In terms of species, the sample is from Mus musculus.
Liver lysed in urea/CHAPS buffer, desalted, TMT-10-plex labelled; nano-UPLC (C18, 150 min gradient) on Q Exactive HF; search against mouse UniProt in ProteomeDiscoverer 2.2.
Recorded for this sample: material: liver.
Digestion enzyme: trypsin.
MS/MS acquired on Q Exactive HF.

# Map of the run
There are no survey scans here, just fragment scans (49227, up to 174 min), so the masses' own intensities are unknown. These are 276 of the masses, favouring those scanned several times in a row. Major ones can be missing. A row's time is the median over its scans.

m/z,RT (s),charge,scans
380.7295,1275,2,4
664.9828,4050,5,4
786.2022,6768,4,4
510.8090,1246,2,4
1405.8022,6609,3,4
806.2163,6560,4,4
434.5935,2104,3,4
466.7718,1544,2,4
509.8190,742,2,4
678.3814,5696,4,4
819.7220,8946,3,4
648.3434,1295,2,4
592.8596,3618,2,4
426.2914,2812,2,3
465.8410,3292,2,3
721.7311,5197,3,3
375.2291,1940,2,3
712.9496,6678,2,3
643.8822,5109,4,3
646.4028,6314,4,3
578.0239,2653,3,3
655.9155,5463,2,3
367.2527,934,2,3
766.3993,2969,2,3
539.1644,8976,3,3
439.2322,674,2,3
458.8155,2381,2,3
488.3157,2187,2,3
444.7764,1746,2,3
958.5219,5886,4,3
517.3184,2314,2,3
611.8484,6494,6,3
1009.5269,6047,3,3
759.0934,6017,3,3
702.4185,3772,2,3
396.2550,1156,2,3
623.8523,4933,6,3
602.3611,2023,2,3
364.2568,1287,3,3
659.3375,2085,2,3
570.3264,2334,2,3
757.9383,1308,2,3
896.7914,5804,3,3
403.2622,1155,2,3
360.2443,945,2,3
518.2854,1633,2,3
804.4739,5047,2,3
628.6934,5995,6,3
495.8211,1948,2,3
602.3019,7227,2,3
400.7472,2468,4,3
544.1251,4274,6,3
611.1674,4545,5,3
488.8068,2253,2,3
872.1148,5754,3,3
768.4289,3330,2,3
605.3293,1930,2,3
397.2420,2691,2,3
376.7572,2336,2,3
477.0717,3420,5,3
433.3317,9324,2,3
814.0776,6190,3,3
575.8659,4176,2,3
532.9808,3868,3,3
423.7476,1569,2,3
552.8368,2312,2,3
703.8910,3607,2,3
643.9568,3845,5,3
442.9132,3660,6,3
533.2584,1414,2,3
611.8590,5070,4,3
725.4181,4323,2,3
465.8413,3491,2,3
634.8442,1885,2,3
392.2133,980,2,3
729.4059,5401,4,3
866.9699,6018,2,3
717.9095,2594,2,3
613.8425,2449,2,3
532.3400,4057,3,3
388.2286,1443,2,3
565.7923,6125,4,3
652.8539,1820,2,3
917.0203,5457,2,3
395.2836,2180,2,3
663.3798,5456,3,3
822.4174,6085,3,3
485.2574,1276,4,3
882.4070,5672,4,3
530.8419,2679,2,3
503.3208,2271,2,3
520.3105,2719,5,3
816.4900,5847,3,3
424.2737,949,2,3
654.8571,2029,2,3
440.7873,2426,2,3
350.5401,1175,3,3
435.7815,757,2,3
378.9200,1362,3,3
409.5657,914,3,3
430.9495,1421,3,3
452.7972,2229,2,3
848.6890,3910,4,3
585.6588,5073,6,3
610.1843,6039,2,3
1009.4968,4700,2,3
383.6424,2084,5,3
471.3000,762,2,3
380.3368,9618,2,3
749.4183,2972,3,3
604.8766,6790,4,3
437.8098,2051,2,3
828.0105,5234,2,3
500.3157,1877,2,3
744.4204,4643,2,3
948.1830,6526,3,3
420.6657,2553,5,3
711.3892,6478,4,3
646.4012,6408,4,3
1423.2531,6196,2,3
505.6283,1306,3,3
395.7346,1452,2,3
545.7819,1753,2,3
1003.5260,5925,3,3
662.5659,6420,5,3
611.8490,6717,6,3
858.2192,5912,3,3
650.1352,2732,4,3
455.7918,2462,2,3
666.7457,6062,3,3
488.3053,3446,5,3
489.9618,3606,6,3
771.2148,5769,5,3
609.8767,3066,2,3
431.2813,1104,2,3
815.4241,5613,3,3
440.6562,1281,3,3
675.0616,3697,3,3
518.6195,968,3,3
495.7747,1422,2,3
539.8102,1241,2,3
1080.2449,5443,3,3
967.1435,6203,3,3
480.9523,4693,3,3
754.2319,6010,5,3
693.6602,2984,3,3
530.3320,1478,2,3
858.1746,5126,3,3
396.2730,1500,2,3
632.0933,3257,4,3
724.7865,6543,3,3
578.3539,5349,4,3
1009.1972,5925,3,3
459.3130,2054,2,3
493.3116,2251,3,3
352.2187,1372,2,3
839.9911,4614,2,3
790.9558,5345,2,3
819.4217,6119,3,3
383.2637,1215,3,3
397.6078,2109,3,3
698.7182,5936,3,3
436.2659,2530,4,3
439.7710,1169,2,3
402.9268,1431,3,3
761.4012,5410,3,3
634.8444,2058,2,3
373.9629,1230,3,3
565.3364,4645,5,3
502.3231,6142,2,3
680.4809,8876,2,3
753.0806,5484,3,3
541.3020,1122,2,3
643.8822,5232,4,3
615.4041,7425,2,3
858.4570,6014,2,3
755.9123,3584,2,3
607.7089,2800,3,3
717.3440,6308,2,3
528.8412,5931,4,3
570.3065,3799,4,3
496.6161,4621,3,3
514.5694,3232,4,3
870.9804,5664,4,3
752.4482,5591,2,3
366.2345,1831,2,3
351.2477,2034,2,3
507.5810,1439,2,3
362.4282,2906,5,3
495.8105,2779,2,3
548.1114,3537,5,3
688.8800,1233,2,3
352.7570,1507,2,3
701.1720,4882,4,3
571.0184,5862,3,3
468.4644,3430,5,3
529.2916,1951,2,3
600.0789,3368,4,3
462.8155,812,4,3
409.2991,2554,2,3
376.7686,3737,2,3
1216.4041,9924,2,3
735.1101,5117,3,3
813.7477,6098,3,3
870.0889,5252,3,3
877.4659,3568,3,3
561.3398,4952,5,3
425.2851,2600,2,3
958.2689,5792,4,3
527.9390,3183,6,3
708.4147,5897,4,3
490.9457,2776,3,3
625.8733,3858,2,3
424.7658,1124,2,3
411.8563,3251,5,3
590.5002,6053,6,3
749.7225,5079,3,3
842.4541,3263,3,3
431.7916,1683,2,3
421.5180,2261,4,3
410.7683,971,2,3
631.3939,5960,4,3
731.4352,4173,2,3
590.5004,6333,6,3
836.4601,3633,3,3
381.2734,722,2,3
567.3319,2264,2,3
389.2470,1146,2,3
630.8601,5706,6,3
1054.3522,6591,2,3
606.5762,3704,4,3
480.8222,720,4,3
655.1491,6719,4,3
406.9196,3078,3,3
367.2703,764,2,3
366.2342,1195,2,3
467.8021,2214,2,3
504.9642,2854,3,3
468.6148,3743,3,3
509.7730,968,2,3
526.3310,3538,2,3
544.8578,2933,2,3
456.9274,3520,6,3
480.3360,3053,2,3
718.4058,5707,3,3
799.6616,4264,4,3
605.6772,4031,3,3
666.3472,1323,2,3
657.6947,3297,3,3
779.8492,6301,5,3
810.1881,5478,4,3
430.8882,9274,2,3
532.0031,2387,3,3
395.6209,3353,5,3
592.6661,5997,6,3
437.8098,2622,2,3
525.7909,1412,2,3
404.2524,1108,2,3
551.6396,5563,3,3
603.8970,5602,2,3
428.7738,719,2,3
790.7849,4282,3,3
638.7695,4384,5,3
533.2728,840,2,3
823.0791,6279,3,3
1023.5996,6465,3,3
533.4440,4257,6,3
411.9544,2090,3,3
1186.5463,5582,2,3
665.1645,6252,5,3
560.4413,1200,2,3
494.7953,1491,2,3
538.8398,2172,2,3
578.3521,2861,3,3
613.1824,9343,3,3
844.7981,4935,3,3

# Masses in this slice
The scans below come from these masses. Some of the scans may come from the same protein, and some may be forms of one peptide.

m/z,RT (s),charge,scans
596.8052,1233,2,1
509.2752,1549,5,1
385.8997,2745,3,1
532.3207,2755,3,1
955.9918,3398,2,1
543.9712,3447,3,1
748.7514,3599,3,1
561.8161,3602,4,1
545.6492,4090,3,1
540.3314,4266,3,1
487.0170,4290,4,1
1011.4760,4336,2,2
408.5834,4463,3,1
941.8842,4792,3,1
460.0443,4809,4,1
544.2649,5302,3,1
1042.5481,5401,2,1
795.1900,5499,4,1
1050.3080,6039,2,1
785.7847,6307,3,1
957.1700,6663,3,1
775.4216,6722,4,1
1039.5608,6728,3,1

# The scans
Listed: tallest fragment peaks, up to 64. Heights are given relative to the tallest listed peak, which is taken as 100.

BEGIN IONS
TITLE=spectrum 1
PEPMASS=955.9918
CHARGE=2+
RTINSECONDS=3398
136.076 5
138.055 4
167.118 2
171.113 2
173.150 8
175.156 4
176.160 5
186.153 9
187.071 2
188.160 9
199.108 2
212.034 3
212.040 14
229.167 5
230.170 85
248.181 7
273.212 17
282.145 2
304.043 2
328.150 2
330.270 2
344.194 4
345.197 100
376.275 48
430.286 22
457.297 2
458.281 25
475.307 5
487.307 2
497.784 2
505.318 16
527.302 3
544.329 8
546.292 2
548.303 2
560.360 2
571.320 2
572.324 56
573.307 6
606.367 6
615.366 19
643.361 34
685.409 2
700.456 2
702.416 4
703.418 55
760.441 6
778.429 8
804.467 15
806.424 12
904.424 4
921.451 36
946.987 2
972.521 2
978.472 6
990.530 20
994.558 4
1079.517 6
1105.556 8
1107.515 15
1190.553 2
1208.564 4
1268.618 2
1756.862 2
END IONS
Proposed peptide: [+229.1629]-DINAYN[+0.9840]GETPTEK[+229.1629], near certain
Protein: Peroxiredoxin-6 (Prdx6, O08709)
Peak annotations: 345.197 (b1+), 230.170 (whole tag), 572.324 (b3+), 703.418 (y4+), 376.275 (y1+), 921.451 (b6+), 643.361 (b4+), 458.281 (b2+), 430.286 (a2+), 990.530 (y7+), 615.366 (a4+), 505.318 (y2+), 1107.515 (b8+), 804.467 (y5+), 806.424 (b5+), 544.329 (a3+), 778.429 (a5+), 1105.556 (y8+), 606.367 (y3+), 978.472 (b7+), 1079.517 (a8+), 136.076 (imm. Y), 904.424 (b6-NH3+), 1208.564 (b9+), 972.521 (y7-H2O+), 487.307 (y2-H2O+), 1190.553 (b9-H2O+), 685.409 (y4-H2O+), 328.150 (internal-ETP), 1268.618 (y9+), 171.113 (internal-TP-CO), 946.987 (p-H2O++), 187.071 (internal-GE), 199.108 (internal-TP)

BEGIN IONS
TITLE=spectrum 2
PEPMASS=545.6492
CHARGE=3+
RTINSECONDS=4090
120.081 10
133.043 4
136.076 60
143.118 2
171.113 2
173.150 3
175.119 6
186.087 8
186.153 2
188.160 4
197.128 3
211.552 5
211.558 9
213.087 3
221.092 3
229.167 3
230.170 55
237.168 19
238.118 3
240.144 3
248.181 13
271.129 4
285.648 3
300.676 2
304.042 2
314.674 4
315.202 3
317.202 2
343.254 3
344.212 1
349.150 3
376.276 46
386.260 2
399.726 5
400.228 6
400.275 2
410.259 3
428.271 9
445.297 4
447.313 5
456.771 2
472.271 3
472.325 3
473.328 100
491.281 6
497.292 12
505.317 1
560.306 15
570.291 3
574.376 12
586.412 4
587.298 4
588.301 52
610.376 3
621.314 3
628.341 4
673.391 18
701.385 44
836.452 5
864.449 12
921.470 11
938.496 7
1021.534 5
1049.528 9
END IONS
Proposed peptide: [+229.1629]-PTC[+57.0215]LYGQLPK[+229.1629], near certain
Protein: Glutathione S-transferase P 1 (Gstp1, P19157) (or a close relative)
Peak annotations: 473.328 (y2+), 136.076 (imm. Y), 230.170 (whole tag), 588.301 (b3+), 376.276 (y1+), 701.385 (b4+), 237.168 (y2++), 673.391 (a4+), 560.306 (a3+), 864.449 (b5+), 921.470 (b6+), 428.271 (b2+), 1049.528 (b7+), 186.087 (internal-GQ), 836.452 (a5+), 1021.534 (a7+), 133.043 (imm. C(cam)), 586.412 (y3+), 221.092 (internal-YG), 349.150 (internal-YGQ), 570.291 (b3-H2O+), 410.259 (b2-H2O+), 400.275 (a2+)

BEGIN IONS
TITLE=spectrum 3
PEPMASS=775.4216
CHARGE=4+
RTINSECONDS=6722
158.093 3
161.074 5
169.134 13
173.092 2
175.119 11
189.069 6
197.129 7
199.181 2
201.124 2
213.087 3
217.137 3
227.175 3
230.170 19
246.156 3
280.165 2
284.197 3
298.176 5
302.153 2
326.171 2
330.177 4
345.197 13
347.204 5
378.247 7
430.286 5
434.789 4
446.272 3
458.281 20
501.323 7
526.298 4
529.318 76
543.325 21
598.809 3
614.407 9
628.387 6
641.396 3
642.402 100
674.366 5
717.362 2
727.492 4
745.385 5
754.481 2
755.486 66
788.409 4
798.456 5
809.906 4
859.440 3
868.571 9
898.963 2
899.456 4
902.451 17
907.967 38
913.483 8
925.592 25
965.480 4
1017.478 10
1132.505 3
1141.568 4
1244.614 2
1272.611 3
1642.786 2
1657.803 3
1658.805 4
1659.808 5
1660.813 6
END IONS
Proposed peptide: [+229.1629]-DLAILLGMLDPVEK[+229.1629]DDNNMPVTAR, near certain
Protein: Peroxiredoxin-6 (Prdx6, O08709)
Peak annotations: 642.402 (b4+), 529.318 (b3+), 755.486 (b5+), 907.967 (y14++), 925.592 (b7+), 543.325 (y5+), 458.281 (b2+), 230.170 (whole tag), 902.451 (y8+), 169.134 (internal-PV-CO), 345.197 (b1+), 175.119 (y1+), 1017.478 (y9+), 868.571 (b6+), 614.407 (a4+), 913.483 (internal-PVEK[+229.1629]DD), 197.129 (internal-PV), 501.323 (a3+), 189.069 (internal-GM), 798.456 (internal-PVEK[+229.1629]D), 430.286 (a2+), 161.074 (internal-GM-CO), 347.204 (y3+), 298.176 (internal-PVT), 745.385 (y11++), 674.366 (y6+), 899.456 (y14-NH3++), 526.298 (y5-NH3+), 330.177 (y3-NH3+), 809.906 (y12++), 727.492 (a5+), 788.409 (y7+), 965.480 (y15++), 1132.505 (y10+), 859.440 (y13++), 284.197 (internal-LLG), 446.272 (y4+), 246.156 (y2+), 158.093 (y1-NH3+), 213.087 (internal-DP), 227.175 (internal-IL), 199.181 (internal-IL-CO), 326.171 (internal-LDP), 173.092 (internal-TA), 302.153 (internal-LGM), 717.362 (internal-EK[+229.1629]DD), 898.963 (y14-H2O++), 280.165 (internal-PVT-H2O), 201.124 (internal-VT)

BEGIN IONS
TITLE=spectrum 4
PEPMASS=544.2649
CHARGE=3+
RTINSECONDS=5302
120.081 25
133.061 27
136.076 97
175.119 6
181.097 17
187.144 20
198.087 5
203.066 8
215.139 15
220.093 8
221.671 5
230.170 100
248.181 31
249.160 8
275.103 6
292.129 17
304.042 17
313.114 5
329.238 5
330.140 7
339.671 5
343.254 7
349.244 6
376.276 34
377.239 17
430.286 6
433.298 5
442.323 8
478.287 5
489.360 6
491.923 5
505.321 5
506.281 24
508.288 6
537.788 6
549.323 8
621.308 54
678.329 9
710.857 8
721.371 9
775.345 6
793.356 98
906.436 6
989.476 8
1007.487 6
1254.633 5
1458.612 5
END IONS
Proposed peptide: [+229.1629]-FEDGDLTLYQSN, near certain
Protein: Glutathione S-transferase P 1 (Gstp1, P19157) (or a close relative)
Peak annotations: 230.170 (whole tag), 793.356 (b5+), 136.076 (imm. Y), 621.308 (b3+), 133.061 (y1+), 120.081 (imm. F), 506.281 (b2+), 187.144 (internal-LT-CO), 377.239 (b1+), 292.129 (internal-YQ), 215.139 (internal-LT), 678.329 (b4+), 989.476 (b7-H2O+), 220.093 (y2+), 203.066 (y2-NH3+), 330.140 (y3-H2O+), 775.345 (b5-H2O+), 1007.487 (b7+), 349.244 (a1+), 906.436 (b6+), 478.287 (a2+)

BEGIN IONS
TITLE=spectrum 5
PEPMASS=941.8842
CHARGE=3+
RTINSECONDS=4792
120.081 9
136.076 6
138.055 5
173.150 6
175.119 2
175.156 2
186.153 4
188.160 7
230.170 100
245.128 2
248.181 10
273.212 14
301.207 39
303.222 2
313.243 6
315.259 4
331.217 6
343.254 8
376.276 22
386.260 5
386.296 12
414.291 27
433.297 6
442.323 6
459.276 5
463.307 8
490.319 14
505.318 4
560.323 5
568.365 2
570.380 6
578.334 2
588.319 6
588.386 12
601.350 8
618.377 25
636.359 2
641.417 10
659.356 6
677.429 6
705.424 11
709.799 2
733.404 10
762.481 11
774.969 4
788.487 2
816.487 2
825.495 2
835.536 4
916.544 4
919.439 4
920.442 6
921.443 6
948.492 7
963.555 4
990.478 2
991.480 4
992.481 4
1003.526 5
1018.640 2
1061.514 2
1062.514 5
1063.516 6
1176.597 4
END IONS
Proposed peptide: [+229.1629]-ALPGHLK[+229.1629]PFETLLSQN[+0.9840]QGGK[+229.1629], near certain
Protein: Glutathione S-transferase P 1 (Gstp1, P19157) (or a close relative)
Peak annotations: 230.170 (whole tag), 301.207 (b1+), 414.291 (b2+), 618.377 (y4+), 376.276 (y1+), 490.319 (y3+), 273.212 (a1+), 386.296 (a2+), 588.386 (b7++), 762.481 (internal-PGHLK[+229.1629]), 705.424 (b5+), 733.404 (y5+), 120.081 (imm. F), 601.350 (y4-NH3+), 948.492 (y7+), 433.297 (y2+), 677.429 (a5+), 774.969 (b10++), 568.365 (b4+), 825.495 (b11++), 245.128 (internal-PF), 816.487 (b11-H2O++)

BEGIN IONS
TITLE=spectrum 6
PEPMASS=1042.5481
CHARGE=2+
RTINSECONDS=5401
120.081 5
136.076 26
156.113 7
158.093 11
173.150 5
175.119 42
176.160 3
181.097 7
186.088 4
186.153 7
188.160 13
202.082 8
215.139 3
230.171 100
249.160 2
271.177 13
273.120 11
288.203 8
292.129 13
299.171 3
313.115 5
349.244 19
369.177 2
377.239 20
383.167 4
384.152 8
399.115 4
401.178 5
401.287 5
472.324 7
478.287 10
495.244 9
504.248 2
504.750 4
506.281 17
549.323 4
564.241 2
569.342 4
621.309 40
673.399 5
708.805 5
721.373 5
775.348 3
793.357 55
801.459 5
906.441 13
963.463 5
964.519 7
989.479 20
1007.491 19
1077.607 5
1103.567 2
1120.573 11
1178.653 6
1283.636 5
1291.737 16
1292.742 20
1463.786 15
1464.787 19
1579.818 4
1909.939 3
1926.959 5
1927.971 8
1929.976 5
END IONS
Relative to scan 4, the neutral mass is about 453.31 Da heavier. The peaks in common include scan 4's b1+, b2+, b3+, b5+, b6+ and b7+. Moved by the same mass: that scan's y2+ to 673.399 (y6+ here).
Proposed peptide: [+229.1629]-FEDGDLTLYQSNAILR, near certain
Protein: Glutathione S-transferase P 1 (Gstp1, P19157) (or a close relative)
Peak annotations: 230.171 (whole tag), 793.357 (b5+), 175.119 (y1+), 621.309 (b3+), 136.076 (imm. Y), 989.479 (b7-H2O+), 1292.742 (y11+ M+1), 377.239 (b1+), 349.244 (a1+), 1007.491 (b7+), 1464.787 (y13+ M+1), 506.281 (b2+), 1291.737 (y11+), 1463.786 (y13+), 292.129 (internal-YQ), 906.441 (b6+), 271.177 (y2-NH3+), 158.093 (y1-NH3+), 273.120 (internal-SNA), 1120.573 (b8+), 478.287 (a2+), 202.082 (internal-SN), 288.203 (y2+), 964.519 (y8+), 472.324 (y4+), 1178.653 (y10+), 401.287 (y3+), 1283.636 (b9+), 401.178 (internal-QSNA), 673.399 (y6+), 801.459 (y7+), 1077.607 (y9+), 120.081 (imm. F), 569.342 (y5-NH3+), 186.088 (internal-NA), 775.348 (b5-H2O+), 215.139 (internal-LT), 299.171 (internal-NAI)

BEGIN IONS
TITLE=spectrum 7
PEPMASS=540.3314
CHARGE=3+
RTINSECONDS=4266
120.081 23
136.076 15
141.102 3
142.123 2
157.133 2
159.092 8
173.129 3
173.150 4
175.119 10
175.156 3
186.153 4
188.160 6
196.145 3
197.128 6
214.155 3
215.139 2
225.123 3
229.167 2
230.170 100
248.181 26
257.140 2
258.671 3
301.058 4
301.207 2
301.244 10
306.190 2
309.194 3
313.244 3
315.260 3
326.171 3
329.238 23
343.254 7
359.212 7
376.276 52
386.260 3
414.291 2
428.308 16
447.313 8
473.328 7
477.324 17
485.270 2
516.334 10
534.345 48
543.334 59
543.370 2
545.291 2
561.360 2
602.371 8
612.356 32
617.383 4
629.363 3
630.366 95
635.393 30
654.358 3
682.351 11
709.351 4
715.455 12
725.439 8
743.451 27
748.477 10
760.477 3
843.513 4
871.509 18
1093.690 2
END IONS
Proposed peptide: [+229.1629]-VVDSLQLTGTK[+229.1629], near certain
Protein: Peroxiredoxin-6 (Prdx6, O08709)
Peak annotations: 230.170 (whole tag), 630.366 (b4+), 543.334 (b3+), 376.276 (y1+), 534.345 (y3+), 612.356 (b4-H2O+), 635.393 (y4+), 743.451 (b5+), 329.238 (b1+), 871.509 (b6+), 477.324 (y2+), 428.308 (b2+), 715.455 (a5+), 516.334 (y3-H2O+), 301.244 (a1+), 748.477 (y5+), 602.371 (a4+), 725.439 (b5-H2O+), 197.128 (internal-LT-H2O), 843.513 (a6+), 617.383 (y4-H2O+), 309.194 (y4-H2O++), 258.671 (y3-H2O++), 215.139 (internal-LT)

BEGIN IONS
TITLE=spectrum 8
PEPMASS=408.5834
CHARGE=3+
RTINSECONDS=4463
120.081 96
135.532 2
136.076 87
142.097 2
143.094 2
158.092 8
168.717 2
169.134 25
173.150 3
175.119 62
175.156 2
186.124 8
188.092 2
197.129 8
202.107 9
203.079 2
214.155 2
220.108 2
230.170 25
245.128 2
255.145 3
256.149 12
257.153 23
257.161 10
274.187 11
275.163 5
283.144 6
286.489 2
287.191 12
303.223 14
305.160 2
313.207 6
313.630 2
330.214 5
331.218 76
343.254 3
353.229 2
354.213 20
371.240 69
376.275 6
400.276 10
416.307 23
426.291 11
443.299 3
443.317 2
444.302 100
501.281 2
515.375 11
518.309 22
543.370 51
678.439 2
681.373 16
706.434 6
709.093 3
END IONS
Proposed peptide: [+229.1629]-TIVYFPVR, near certain
Protein: Glutathione S-transferase P 1 (Gstp1, P19157)
Peak annotations: 444.302 (b2+), 120.081 (imm. F), 136.076 (imm. Y), 331.218 (b1+), 371.240 (y3+), 175.119 (y1+), 543.370 (b3+), 230.170 (whole tag), 169.134 (internal-PV-CO), 416.307 (a2+), 518.309 (y4+), 354.213 (y3-NH3+), 681.373 (y5+), 303.223 (a1+), 515.375 (a3+), 274.187 (y2+), 426.291 (b2-H2O+), 257.161 (y2-NH3+), 197.129 (internal-PV), 186.124 (y3++), 158.092 (y1-NH3+), 706.434 (b4+), 678.439 (a4+), 353.229 (y3-H2O+), 245.128 (internal-FP), 501.281 (y4-NH3+)

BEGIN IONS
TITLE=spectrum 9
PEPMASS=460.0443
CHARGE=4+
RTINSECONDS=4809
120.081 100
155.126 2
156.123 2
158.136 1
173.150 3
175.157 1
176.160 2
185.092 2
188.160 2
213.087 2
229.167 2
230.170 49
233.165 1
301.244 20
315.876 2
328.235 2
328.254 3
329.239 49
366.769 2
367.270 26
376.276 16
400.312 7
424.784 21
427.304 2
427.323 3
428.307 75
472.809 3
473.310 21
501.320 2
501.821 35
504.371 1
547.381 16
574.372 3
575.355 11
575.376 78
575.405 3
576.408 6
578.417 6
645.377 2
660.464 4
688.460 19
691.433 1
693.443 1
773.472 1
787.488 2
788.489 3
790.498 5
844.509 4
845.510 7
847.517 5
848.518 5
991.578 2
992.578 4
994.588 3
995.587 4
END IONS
Proposed peptide: [+229.1629]-VVFIFGPDK[+229.1629]K[+229.1629], near certain
Protein: Peroxiredoxin-6 (Prdx6, O08709)
Peak annotations: 120.081 (imm. F), 575.376 (b3+), 428.307 (b2+), 329.239 (b1+), 230.170 (whole tag), 501.821 (y5++), 367.270 (y2++), 473.310 (y4++), 424.784 (y3++), 301.244 (a1+), 688.460 (b4+), 547.381 (a3+), 376.276 (y1+), 575.355 (y6++), 400.312 (a2+), 660.464 (a4+), 315.876 (y4+++), 213.087 (internal-PD), 185.092 (internal-PD-CO)

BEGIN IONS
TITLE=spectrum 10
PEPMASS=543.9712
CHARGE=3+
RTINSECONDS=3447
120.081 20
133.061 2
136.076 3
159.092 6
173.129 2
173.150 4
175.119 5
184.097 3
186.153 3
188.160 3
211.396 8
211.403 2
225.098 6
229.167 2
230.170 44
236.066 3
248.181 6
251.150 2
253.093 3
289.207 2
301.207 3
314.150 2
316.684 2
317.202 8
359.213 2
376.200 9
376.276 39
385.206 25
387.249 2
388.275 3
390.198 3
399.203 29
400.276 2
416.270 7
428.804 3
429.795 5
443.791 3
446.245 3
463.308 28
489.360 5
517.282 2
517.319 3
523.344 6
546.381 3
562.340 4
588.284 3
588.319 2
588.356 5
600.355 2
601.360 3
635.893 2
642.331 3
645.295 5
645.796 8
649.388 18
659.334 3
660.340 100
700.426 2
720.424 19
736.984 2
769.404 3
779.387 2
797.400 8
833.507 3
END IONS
Proposed peptide: [+229.1629]-SVEDHLAWSK[+229.1629], near certain
Protein: Peroxiredoxin-6 (Prdx6, O08709)
Peak annotations: 660.340 (b4+), 230.170 (whole tag), 376.276 (y1+), 399.203 (b5++), 463.308 (y2+), 720.424 (y4+), 649.388 (y3+), 317.202 (b1+), 797.400 (b5+), 416.270 (b2+), 159.092 (imm. W), 225.098 (internal-DH-CO), 769.404 (a5+), 390.198 (b5-H2O++), 388.275 (a2+), 517.319 (a3+), 833.507 (y5+), 253.093 (internal-DH), 642.331 (b4-H2O+), 779.387 (b5-H2O+), 251.150 (internal-HL), 289.207 (a1+), 316.684 (y3-NH3++)

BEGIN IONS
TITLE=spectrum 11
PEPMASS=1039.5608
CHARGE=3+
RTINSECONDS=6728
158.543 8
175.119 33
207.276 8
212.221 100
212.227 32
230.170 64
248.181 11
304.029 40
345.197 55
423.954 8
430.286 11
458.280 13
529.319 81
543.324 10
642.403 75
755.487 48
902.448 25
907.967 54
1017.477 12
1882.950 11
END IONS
Proposed peptide: [+229.1629]-DLAILLGM[+15.9949]LDPVEK[+229.1629]DDNNMPVTAR as its M+2 isotope, very likely
Protein: Peroxiredoxin-6 (Prdx6, O08709)
Peak annotations: 529.319 (b3+), 642.403 (b4+), 230.170 (whole tag), 345.197 (b1+), 907.967 (y14++), 755.487 (b5+), 175.119 (y1+), 902.448 (y8+), 458.280 (b2+), 1017.477 (y9+), 430.286 (a2+), 543.324 (y5+)

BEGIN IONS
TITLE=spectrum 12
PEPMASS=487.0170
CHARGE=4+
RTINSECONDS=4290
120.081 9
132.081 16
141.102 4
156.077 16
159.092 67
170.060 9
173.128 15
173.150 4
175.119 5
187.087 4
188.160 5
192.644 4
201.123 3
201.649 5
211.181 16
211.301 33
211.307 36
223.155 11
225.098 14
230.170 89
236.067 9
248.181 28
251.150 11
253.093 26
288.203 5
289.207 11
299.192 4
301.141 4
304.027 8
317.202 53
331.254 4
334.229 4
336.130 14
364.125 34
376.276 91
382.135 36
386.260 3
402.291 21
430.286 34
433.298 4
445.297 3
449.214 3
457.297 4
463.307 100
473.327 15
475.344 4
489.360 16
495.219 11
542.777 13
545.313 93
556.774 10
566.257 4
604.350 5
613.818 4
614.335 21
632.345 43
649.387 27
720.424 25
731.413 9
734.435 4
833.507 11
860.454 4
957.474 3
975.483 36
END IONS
Against scan 10, this peptide measures about 315.15 Da heavier. Shared peaks include that scan's b1+, y1+, y2+, y3+, y4+ and y5+. Shifted by that mass, divided by the ion's charge: scan 10's b2+ to 731.413 (b5+ here), b4+ to 975.483 (b7+ here), b5++ to 556.774 (b8++ here).
Proposed peptide: [+229.1629]-SIDSVEDHLAWSK[+229.1629], near certain
Protein: Peroxiredoxin-6 (Prdx6, O08709)
Peak annotations: 463.307 (y2+), 545.313 (b3+), 376.276 (y1+), 230.170 (whole tag), 159.092 (imm. W), 317.202 (b1+), 632.345 (b4+), 975.483 (b7+), 382.135 (internal-EDH), 364.125 (internal-EDH-H2O), 430.286 (b2+), 649.387 (y3+), 253.093 (internal-DH), 720.424 (y4+), 614.335 (b4-H2O+), 402.291 (a2+), 225.098 (internal-DH-CO), 223.155 (y2-H2O++), 833.507 (y5+), 495.219 (internal-EDHL), 251.150 (internal-HL), 289.207 (a1+), 556.774 (b8++), 731.413 (b5+), 604.350 (a4+), 860.454 (b6+), 957.474 (b7-H2O+), 445.297 (y2-H2O+)

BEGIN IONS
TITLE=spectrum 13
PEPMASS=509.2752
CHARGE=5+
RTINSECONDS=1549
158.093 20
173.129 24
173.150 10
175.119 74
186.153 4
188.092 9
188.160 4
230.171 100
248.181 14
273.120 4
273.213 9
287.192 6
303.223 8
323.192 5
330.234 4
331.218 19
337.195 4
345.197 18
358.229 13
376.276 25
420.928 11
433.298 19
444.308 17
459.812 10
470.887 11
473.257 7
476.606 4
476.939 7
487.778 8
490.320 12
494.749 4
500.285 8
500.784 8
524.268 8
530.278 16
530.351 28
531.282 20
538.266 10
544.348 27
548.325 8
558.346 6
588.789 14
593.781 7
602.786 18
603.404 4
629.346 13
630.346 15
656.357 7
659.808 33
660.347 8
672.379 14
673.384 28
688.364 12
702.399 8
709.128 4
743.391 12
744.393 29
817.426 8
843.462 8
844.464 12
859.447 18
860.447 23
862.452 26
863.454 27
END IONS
Proposed peptide: [+229.1629]-TRGEEEGSENHAEK[+229.1629]PGK[+229.1629], near certain
Protein: Calmin (Clmn, Q8C5W0)
Peak annotations: 230.171 (whole tag), 659.808 (b10++), 673.384 (b4+), 530.351 (y3+), 862.452 (y12-NH3++), 376.276 (y1+), 331.218 (b1+), 433.298 (y2+), 602.786 (b9++), 444.308 (y4++), 538.266 (b8++), 303.223 (a1+), 656.357 (b4-NH3+), 593.781 (b9-H2O++), 558.346 (internal-AEK[+229.1629]), 337.195 (b4++), 494.749 (b7++)
Likely also present: [+229.1629]-DQGVNVR/2 at m/z 508.79, with 175.119 (y1+), 473.257 (b2+), 530.278 (b3+), 629.346 (b4+), 672.379 (y6+), 743.391 (b5+)

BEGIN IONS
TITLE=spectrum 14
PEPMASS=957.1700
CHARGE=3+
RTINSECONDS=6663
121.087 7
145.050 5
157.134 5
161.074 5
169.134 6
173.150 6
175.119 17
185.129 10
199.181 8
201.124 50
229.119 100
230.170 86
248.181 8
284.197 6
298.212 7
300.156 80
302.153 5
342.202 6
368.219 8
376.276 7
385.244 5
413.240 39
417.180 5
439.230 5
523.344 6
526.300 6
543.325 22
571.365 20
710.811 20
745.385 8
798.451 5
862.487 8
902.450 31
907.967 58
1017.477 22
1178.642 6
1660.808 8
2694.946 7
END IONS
Relative to scan 3, this peptide measures about 229.17 Da lighter. Recurring here: that scan's y1+, y5+, y8+, y9+, y11++ and y14++. Moved by the same mass: that scan's b2+ to 229.119, b3+ to 300.156, b4+ to 413.240.
Proposed peptide: DLAILLGMLDPVEK[+229.1629]DDNNMPVTAR, very likely
Protein: Peroxiredoxin-6 (Prdx6, O08709)
Peak annotations: 229.119 (b2+), 230.170 (whole tag), 300.156 (b3+), 907.967 (y14++), 201.124 (a2+), 413.240 (b4+), 902.450 (y8+), 543.325 (y5+), 1017.477 (y9+), 175.119 (y1+), 185.129 (internal-LA), 745.385 (y11++), 298.212 (internal-LAI), 526.300 (y5-NH3+), 284.197 (internal-LLG), 798.451 (internal-PVEK[+229.1629]D), 302.153 (internal-LGM), 157.134 (internal-LA-CO), 385.244 (a4+), 417.180 (internal-GMLD)

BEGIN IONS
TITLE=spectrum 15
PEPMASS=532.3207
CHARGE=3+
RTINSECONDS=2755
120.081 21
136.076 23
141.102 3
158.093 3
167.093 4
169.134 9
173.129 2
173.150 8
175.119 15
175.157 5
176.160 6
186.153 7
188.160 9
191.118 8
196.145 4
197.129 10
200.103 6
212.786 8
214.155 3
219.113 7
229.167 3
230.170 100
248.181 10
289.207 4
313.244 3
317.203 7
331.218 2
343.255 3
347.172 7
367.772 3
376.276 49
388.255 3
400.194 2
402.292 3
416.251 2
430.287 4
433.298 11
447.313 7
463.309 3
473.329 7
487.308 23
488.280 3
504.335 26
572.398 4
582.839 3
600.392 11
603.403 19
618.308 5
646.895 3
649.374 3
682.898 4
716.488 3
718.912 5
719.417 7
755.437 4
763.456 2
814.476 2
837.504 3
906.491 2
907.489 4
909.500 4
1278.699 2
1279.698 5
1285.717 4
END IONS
Proposed peptide: [+229.1629]-SLGLYGK[+229.1629]NQR as its M+1 isotope, near certain
Protein: Glutathione S-transferase P 1 (Gstp1, P19157) (or a close relative)
Peak annotations: 230.170 (whole tag), 487.308 (b3+), 136.076 (imm. Y), 175.119 (y1+), 600.392 (b4+), 317.203 (b1+), 430.287 (b2+), 572.398 (a4+), 289.207 (a1+), 158.093 (y1-NH3+), 582.839 (y8++), 402.292 (a2+), 400.194 (y3-NH3+), 416.251 (y5++), 763.456 (b5+), 814.476 (y5-NH3+)

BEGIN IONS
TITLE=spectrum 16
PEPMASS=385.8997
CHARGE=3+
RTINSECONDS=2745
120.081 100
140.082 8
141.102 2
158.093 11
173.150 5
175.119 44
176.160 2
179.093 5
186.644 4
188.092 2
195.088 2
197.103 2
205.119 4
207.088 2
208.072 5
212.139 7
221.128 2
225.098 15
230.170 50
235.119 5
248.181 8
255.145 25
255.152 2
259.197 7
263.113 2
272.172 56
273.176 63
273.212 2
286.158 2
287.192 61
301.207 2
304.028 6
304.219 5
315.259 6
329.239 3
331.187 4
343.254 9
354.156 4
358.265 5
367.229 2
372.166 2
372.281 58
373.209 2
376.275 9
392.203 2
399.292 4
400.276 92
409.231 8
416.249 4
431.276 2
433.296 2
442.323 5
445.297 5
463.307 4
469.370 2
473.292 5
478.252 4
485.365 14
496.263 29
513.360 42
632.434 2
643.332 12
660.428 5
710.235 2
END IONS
Proposed peptide: [+229.1629]-GILFSHPR, near certain
Protein: Peroxiredoxin-6 (Prdx6, O08709)
Peak annotations: 120.081 (imm. F), 400.276 (b2+), 287.192 (b1+), 372.281 (a2+), 272.172 (y2+), 230.170 (whole tag), 175.119 (y1+), 513.360 (b3+), 496.263 (y4+), 255.145 (y2-NH3+), 225.098 (internal-SH), 485.365 (a3+), 643.332 (y5+), 158.093 (y1-NH3+), 409.231 (y3+), 259.197 (a1+), 235.119 (internal-HP), 660.428 (b4+), 205.119 (y3++), 478.252 (y4-H2O+), 354.156 (internal-FSH-H2O), 372.166 (internal-FSH), 197.103 (internal-SH-CO), 632.434 (a4+), 207.088 (internal-SH-H2O), 392.203 (y3-NH3+)

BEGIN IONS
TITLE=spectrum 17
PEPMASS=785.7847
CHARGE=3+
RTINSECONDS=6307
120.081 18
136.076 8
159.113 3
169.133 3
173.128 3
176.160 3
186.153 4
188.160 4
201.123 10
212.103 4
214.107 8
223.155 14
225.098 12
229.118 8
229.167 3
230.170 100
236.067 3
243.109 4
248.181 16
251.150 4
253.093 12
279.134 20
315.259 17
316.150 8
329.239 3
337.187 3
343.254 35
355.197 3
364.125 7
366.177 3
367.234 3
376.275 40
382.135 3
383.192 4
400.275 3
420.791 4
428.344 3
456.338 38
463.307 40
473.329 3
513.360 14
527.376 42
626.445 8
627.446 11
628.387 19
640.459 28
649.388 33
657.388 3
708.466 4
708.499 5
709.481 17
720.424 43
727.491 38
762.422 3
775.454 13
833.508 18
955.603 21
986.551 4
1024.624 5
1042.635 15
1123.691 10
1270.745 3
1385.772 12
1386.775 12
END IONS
Relative to scan 12, this peptide measures about 410.29 Da heavier. The peaks in common include scan 12's y1+, y2+, y3+, y4+ and y5+. Shifted by that mass: that scan's b1+ to 727.491 (b5+ here), b3+ to 955.603 (b7+ here), b4+ to 1042.635 (b8+ here), b6+ to 1270.745 (b10+ here), b7+ to 1385.772 (b11+ here).
Proposed peptide: [+229.1629]-LIALSIDSVEDHLAWSK[+229.1629], near certain
Protein: Peroxiredoxin-6 (Prdx6, O08709)
Peak annotations: 230.170 (whole tag), 720.424 (y4+), 527.376 (b3+), 463.307 (y2+), 376.275 (y1+), 456.338 (b2+), 727.491 (b5+), 343.254 (b1+), 649.388 (y3+), 640.459 (b4+), 955.603 (b7+), 833.508 (y5+), 315.259 (a1+), 709.481 (b5-H2O+), 1042.635 (b8+), 223.155 (y2-H2O++), 225.098 (internal-DH-CO), 1386.775 (b11+ M+1), 253.093 (internal-DH), 1385.772 (b11+), 201.123 (internal-LS), 1123.691 (b9-H2O+), 229.118 (internal-ID), 316.150 (internal-SID), 364.125 (internal-EDH-H2O), 1024.624 (b8-H2O+), 251.150 (internal-HL), 366.177 (internal-DHL), 382.135 (internal-EDH), 173.128 (internal-LS-CO), 428.344 (a2+), 1270.745 (b10+)
Likely also present: [+229.1629]-LGLDFPNLPYLIDGSHK[+229.1629]/3 at m/z 786.45, with 400.275 (b2+), 513.360 (b3+), 628.387 (b4+), 657.388 (y4+), 775.454 (b5+), 986.551 (b7+)

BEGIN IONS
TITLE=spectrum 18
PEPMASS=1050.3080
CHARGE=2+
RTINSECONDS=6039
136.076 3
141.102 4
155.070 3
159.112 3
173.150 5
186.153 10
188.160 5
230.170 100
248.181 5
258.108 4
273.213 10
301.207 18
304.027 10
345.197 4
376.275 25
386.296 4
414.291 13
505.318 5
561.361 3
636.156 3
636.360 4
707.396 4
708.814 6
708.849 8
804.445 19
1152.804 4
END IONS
Proposed peptide: not identified

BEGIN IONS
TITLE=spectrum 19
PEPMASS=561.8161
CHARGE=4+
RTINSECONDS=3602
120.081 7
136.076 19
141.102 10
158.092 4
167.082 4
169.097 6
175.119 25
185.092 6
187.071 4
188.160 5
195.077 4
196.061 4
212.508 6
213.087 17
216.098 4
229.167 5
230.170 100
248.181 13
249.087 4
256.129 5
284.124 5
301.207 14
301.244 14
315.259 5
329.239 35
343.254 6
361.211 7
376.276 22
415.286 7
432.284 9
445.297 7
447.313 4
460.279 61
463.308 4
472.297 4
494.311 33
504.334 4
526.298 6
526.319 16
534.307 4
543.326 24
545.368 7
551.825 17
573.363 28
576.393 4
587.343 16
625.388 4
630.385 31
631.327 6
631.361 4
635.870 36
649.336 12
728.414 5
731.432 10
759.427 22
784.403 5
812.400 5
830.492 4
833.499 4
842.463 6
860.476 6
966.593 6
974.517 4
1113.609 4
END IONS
Proposed peptide: [+229.1629]-VMLGETNPADSK[+229.1629]PGTIR, near certain
Protein: Nucleoside diphosphate kinase A (Nme1, P15532) (or a close relative)
Peak annotations: 230.170 (whole tag), 460.279 (b2+), 635.870 (y10++), 329.239 (b1+), 494.311 (y7++), 630.385 (b4+), 573.363 (b3+), 175.119 (y1+), 543.326 (y5+), 759.427 (b5+), 551.825 (y8++), 587.343 (y9++), 301.244 (a1+), 731.432 (a5+), 141.102 (internal-PA-CO), 432.284 (a2+), 545.368 (a3+), 445.297 (internal-SK[+229.1629]), 169.097 (internal-PA), 842.463 (b6-H2O+), 860.476 (b6+), 526.298 (y5-NH3+), 728.414 (internal-PADSK[+229.1629]), 256.129 (internal-PGT), 284.124 (internal-PAD), 187.071 (internal-GE), 158.092 (y1-NH3+), 216.098 (internal-TN), 974.517 (b7+), 631.361 (internal-ADSK[+229.1629])

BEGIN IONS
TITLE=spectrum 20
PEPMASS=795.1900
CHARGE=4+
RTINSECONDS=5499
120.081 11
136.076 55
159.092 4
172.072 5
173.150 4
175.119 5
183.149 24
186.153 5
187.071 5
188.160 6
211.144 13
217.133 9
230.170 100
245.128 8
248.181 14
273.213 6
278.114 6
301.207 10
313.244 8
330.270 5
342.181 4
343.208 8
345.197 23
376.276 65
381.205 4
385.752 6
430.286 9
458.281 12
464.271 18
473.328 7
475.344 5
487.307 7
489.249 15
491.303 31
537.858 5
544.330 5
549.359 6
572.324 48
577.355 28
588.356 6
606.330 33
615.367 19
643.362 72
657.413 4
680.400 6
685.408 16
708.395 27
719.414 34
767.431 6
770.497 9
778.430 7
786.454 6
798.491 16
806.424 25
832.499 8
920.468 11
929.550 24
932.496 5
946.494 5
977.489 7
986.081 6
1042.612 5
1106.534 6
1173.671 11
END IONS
Against scan 1, the neutral mass is about 1266.76 Da heavier. Recurring here: that scan's b1+, b2+, b3+, b4+, b5+ and y1+.
Proposed peptide: [+229.1629]-DINAYNGETPTEK[+229.1629]LPFPIIDDK[+229.1629], near certain
Protein: Peroxiredoxin-6 (Prdx6, O08709)
Peak annotations: 230.170 (whole tag), 643.362 (b4+), 376.276 (y1+), 136.076 (imm. Y), 572.324 (b3+), 719.414 (y4+), 606.330 (y3+), 491.303 (y2+), 806.424 (b5+), 183.149 (internal-LP-CO), 929.550 (y6+), 345.197 (b1+), 615.367 (a4+), 685.408 (internal-PTEK[+229.1629]), 798.491 (internal-PTEK[+229.1629]L), 211.144 (internal-LP), 458.281 (b2+), 1173.671 (y8+), 120.081 (imm. F), 920.468 (b6+), 430.286 (a2+), 217.133 (internal-PF-CO), 832.499 (y5+), 245.128 (internal-PF), 778.430 (a5+), 487.307 (internal-EK[+229.1629]), 977.489 (b7+), 588.356 (internal-TEK[+229.1629]), 278.114 (internal-YN), 986.081 (y13++), 1106.534 (b8+), 946.494 (b13++), 544.330 (a3+), 172.072 (internal-NG), 187.071 (internal-GE), 342.181 (internal-PFP)

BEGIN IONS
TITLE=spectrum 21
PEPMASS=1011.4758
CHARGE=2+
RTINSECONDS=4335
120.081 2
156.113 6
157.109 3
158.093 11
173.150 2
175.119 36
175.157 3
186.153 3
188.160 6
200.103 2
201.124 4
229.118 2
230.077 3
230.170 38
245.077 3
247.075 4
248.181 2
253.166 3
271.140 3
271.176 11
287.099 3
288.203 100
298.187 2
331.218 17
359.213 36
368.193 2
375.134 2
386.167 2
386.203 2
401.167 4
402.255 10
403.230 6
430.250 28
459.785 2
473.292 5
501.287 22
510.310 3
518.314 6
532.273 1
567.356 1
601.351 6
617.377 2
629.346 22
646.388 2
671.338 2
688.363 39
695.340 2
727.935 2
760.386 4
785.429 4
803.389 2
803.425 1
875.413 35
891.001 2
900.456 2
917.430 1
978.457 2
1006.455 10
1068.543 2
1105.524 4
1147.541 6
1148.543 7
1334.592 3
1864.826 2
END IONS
Proposed peptide: [+229.1629]-EAAQMDMVNDGVEDLR, near certain
Protein: Glutathione S-transferase P 1 (Gstp1, P19157)
Peak annotations: 288.203 (y2+), 688.363 (y6+), 230.170 (whole tag), 359.213 (b1+), 175.119 (y1+), 875.413 (b6+), 430.250 (b2+), 501.287 (b3+), 629.346 (b4+), 331.218 (a1+), 271.176 (y2-NH3+), 158.093 (y1-NH3+), 402.255 (a2+), 1006.455 (b7+), 1148.543 (y10+ M+1), 403.230 (y3+), 601.351 (a4+), 1147.541 (y10+), 473.292 (a3+), 201.124 (internal-VE-CO), 760.386 (b5+), 247.075 (internal-MD), 1105.524 (b8+), 401.167 (internal-DGVE), 245.077 (internal-ED), 271.140 (internal-AAQ), 230.077 (internal-ND), 1334.592 (b10+), 287.099 (internal-NDG), 157.109 (y1-H2O+), 200.103 (internal-AQ), 229.118 (internal-VE), 386.203 (y3-NH3+), 386.167 (internal-VNDG), 803.389 (y7+), 671.338 (y6-NH3+), 978.457 (a7+), 375.134 (internal-QMD), 917.430 (y8+), 532.273 (y4+)

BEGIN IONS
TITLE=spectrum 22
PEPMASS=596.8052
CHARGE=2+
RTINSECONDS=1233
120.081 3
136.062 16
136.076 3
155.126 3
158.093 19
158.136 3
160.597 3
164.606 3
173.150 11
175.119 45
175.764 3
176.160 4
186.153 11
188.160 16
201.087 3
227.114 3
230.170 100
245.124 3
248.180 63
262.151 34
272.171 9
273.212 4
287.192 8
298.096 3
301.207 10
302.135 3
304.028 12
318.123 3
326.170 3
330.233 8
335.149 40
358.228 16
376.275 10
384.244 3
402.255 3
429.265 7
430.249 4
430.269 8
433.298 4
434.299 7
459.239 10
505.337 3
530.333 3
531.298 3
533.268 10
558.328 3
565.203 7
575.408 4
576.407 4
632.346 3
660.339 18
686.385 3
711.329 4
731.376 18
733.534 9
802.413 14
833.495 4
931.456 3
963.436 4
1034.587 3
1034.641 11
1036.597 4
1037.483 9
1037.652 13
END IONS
Proposed peptide: [+229.1629]-AETEAAESR, near certain
Protein: Calmin (Clmn, Q8C5W0)
Peak annotations: 230.170 (whole tag), 175.119 (y1+), 262.151 (y2+), 158.093 (y1-NH3+), 731.376 (b5+), 660.339 (b4+), 802.413 (b6+), 301.207 (b1+), 533.268 (y5+), 430.249 (b2+), 273.212 (a1+), 931.456 (b7+), 245.124 (y2-NH3+), 632.346 (a4+), 402.255 (a2+), 531.298 (b3+), 302.135 (internal-TEA)

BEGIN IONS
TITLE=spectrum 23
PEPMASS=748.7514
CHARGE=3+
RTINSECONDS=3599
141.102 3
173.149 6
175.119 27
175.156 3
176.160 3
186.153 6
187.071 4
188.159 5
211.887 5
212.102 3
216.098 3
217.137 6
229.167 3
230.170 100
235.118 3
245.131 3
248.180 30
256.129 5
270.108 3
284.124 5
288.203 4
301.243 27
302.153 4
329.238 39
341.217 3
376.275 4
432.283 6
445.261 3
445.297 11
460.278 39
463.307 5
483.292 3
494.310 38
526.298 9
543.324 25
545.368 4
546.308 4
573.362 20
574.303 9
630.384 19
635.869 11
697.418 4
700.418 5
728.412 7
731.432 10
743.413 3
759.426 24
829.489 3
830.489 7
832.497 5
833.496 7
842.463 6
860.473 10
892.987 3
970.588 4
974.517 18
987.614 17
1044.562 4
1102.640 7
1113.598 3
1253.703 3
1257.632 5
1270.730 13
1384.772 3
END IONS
The same neutral mass as scan 19, in a different charge state and at about the same time. The peaks in common include scan 19's b4+, b5+, b6+, b7+, y1+, y5+, y7++ and y10++.
Proposed peptide: [+229.1629]-VMLGETNPADSK[+229.1629]PGTIR, near certain
Protein: Nucleoside diphosphate kinase A (Nme1, P15532) (or a close relative)
Peak annotations: 230.170 (whole tag), 460.278 (b2+), 329.238 (b1+), 494.310 (y7++), 175.119 (y1+), 301.243 (a1+), 543.324 (y5+), 759.426 (b5+), 573.362 (b3+), 630.384 (b4+), 974.517 (b7+), 987.614 (y7+), 1270.730 (y10+), 635.869 (y10++), 445.297 (internal-SK[+229.1629]), 731.432 (a5+), 860.473 (b6+), 526.298 (y5-NH3+), 1102.640 (y8+), 728.412 (internal-PADSK[+229.1629]), 842.463 (b6-H2O+), 217.137 (internal-ML-CO), 432.283 (a2+), 256.129 (internal-PGT), 284.124 (internal-PAD), 1257.632 (b10+), 187.071 (internal-GE), 545.368 (a3+), 302.153 (internal-MLG), 970.588 (y7-NH3+), 288.203 (y2+), 216.098 (internal-TN), 245.131 (internal-ML), 1253.703 (y10-NH3+), 743.413 (y12++), 212.102 (internal-NP), 1384.772 (y11+), 892.987 (y15++)

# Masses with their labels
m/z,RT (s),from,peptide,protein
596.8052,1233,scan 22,[+229.1629]-AETEAAESR,Clmn
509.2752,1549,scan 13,[+229.1629]-TRGEEEGSENHAEK[+229.1629]PGK[+229.1629],Clmn
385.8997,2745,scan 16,[+229.1629]-GILFSHPR,Prdx6
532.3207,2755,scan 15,[+229.1629]-SLGLYGK[+229.1629]NQR as its M+1 isotope,Gstp1 (or a close relative)
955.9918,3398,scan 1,[+229.1629]-DINAYN[+0.9840]GETPTEK[+229.1629],Prdx6
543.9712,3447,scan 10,[+229.1629]-SVEDHLAWSK[+229.1629],Prdx6
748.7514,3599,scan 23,[+229.1629]-VMLGETNPADSK[+229.1629]PGTIR,Nme1 (or a close relative)
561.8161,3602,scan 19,[+229.1629]-VMLGETNPADSK[+229.1629]PGTIR,Nme1 (or a close relative)
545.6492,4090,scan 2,[+229.1629]-PTC[+57.0215]LYGQLPK[+229.1629],Gstp1 (or a close relative)
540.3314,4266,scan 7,[+229.1629]-VVDSLQLTGTK[+229.1629],Prdx6
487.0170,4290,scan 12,[+229.1629]-SIDSVEDHLAWSK[+229.1629],Prdx6
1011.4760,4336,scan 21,[+229.1629]-EAAQMDMVNDGVEDLR,Gstp1
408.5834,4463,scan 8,[+229.1629]-TIVYFPVR,Gstp1
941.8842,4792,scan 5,[+229.1629]-ALPGHLK[+229.1629]PFETLLSQN[+0.9840]QGGK[+229.1629],Gstp1 (or a close relative)
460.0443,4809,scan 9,[+229.1629]-VVFIFGPDK[+229.1629]K[+229.1629],Prdx6
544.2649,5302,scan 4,[+229.1629]-FEDGDLTLYQSN,Gstp1 (or a close relative)
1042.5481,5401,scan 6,[+229.1629]-FEDGDLTLYQSNAILR,Gstp1 (or a close relative)
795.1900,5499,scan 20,[+229.1629]-DINAYNGETPTEK[+229.1629]LPFPIIDDK[+229.1629],Prdx6
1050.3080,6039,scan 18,unassigned,-
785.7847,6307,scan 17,[+229.1629]-LIALSIDSVEDHLAWSK[+229.1629],Prdx6
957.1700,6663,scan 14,DLAILLGMLDPVEK[+229.1629]DDNNMPVTAR,Prdx6
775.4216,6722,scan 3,[+229.1629]-DLAILLGMLDPVEK[+229.1629]DDNNMPVTAR,Prdx6
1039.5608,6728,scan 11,[+229.1629]-DLAILLGM[+15.9949]LDPVEK[+229.1629]DDNNMPVTAR as its M+2 isotope,Prdx6

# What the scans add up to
- Scans 1, 3, 7, 9, 10, 11, 12, 14, 16, 17 and 20: 9 peptides of Peroxiredoxin-6 (Prdx6, O08709). These scans cover residues 34-41, 68-106, 109-142 and 163-173 of its 224 residues.
- Scans 2, 4, 5, 6, 8, 15 and 21: 7 peptides of Glutathione S-transferase P 1 (Gstp1, P19157). These scans cover residues 5-12, 46-71, 76-101 and 122-141 of its 210 residues. 5 of the peptides could also come from a close relative.
- Scans 13 and 22: 2 peptides of Calmin (Clmn, Q8C5W0). These scans cover residues 600-616 and 624-632 of its 1052 residues.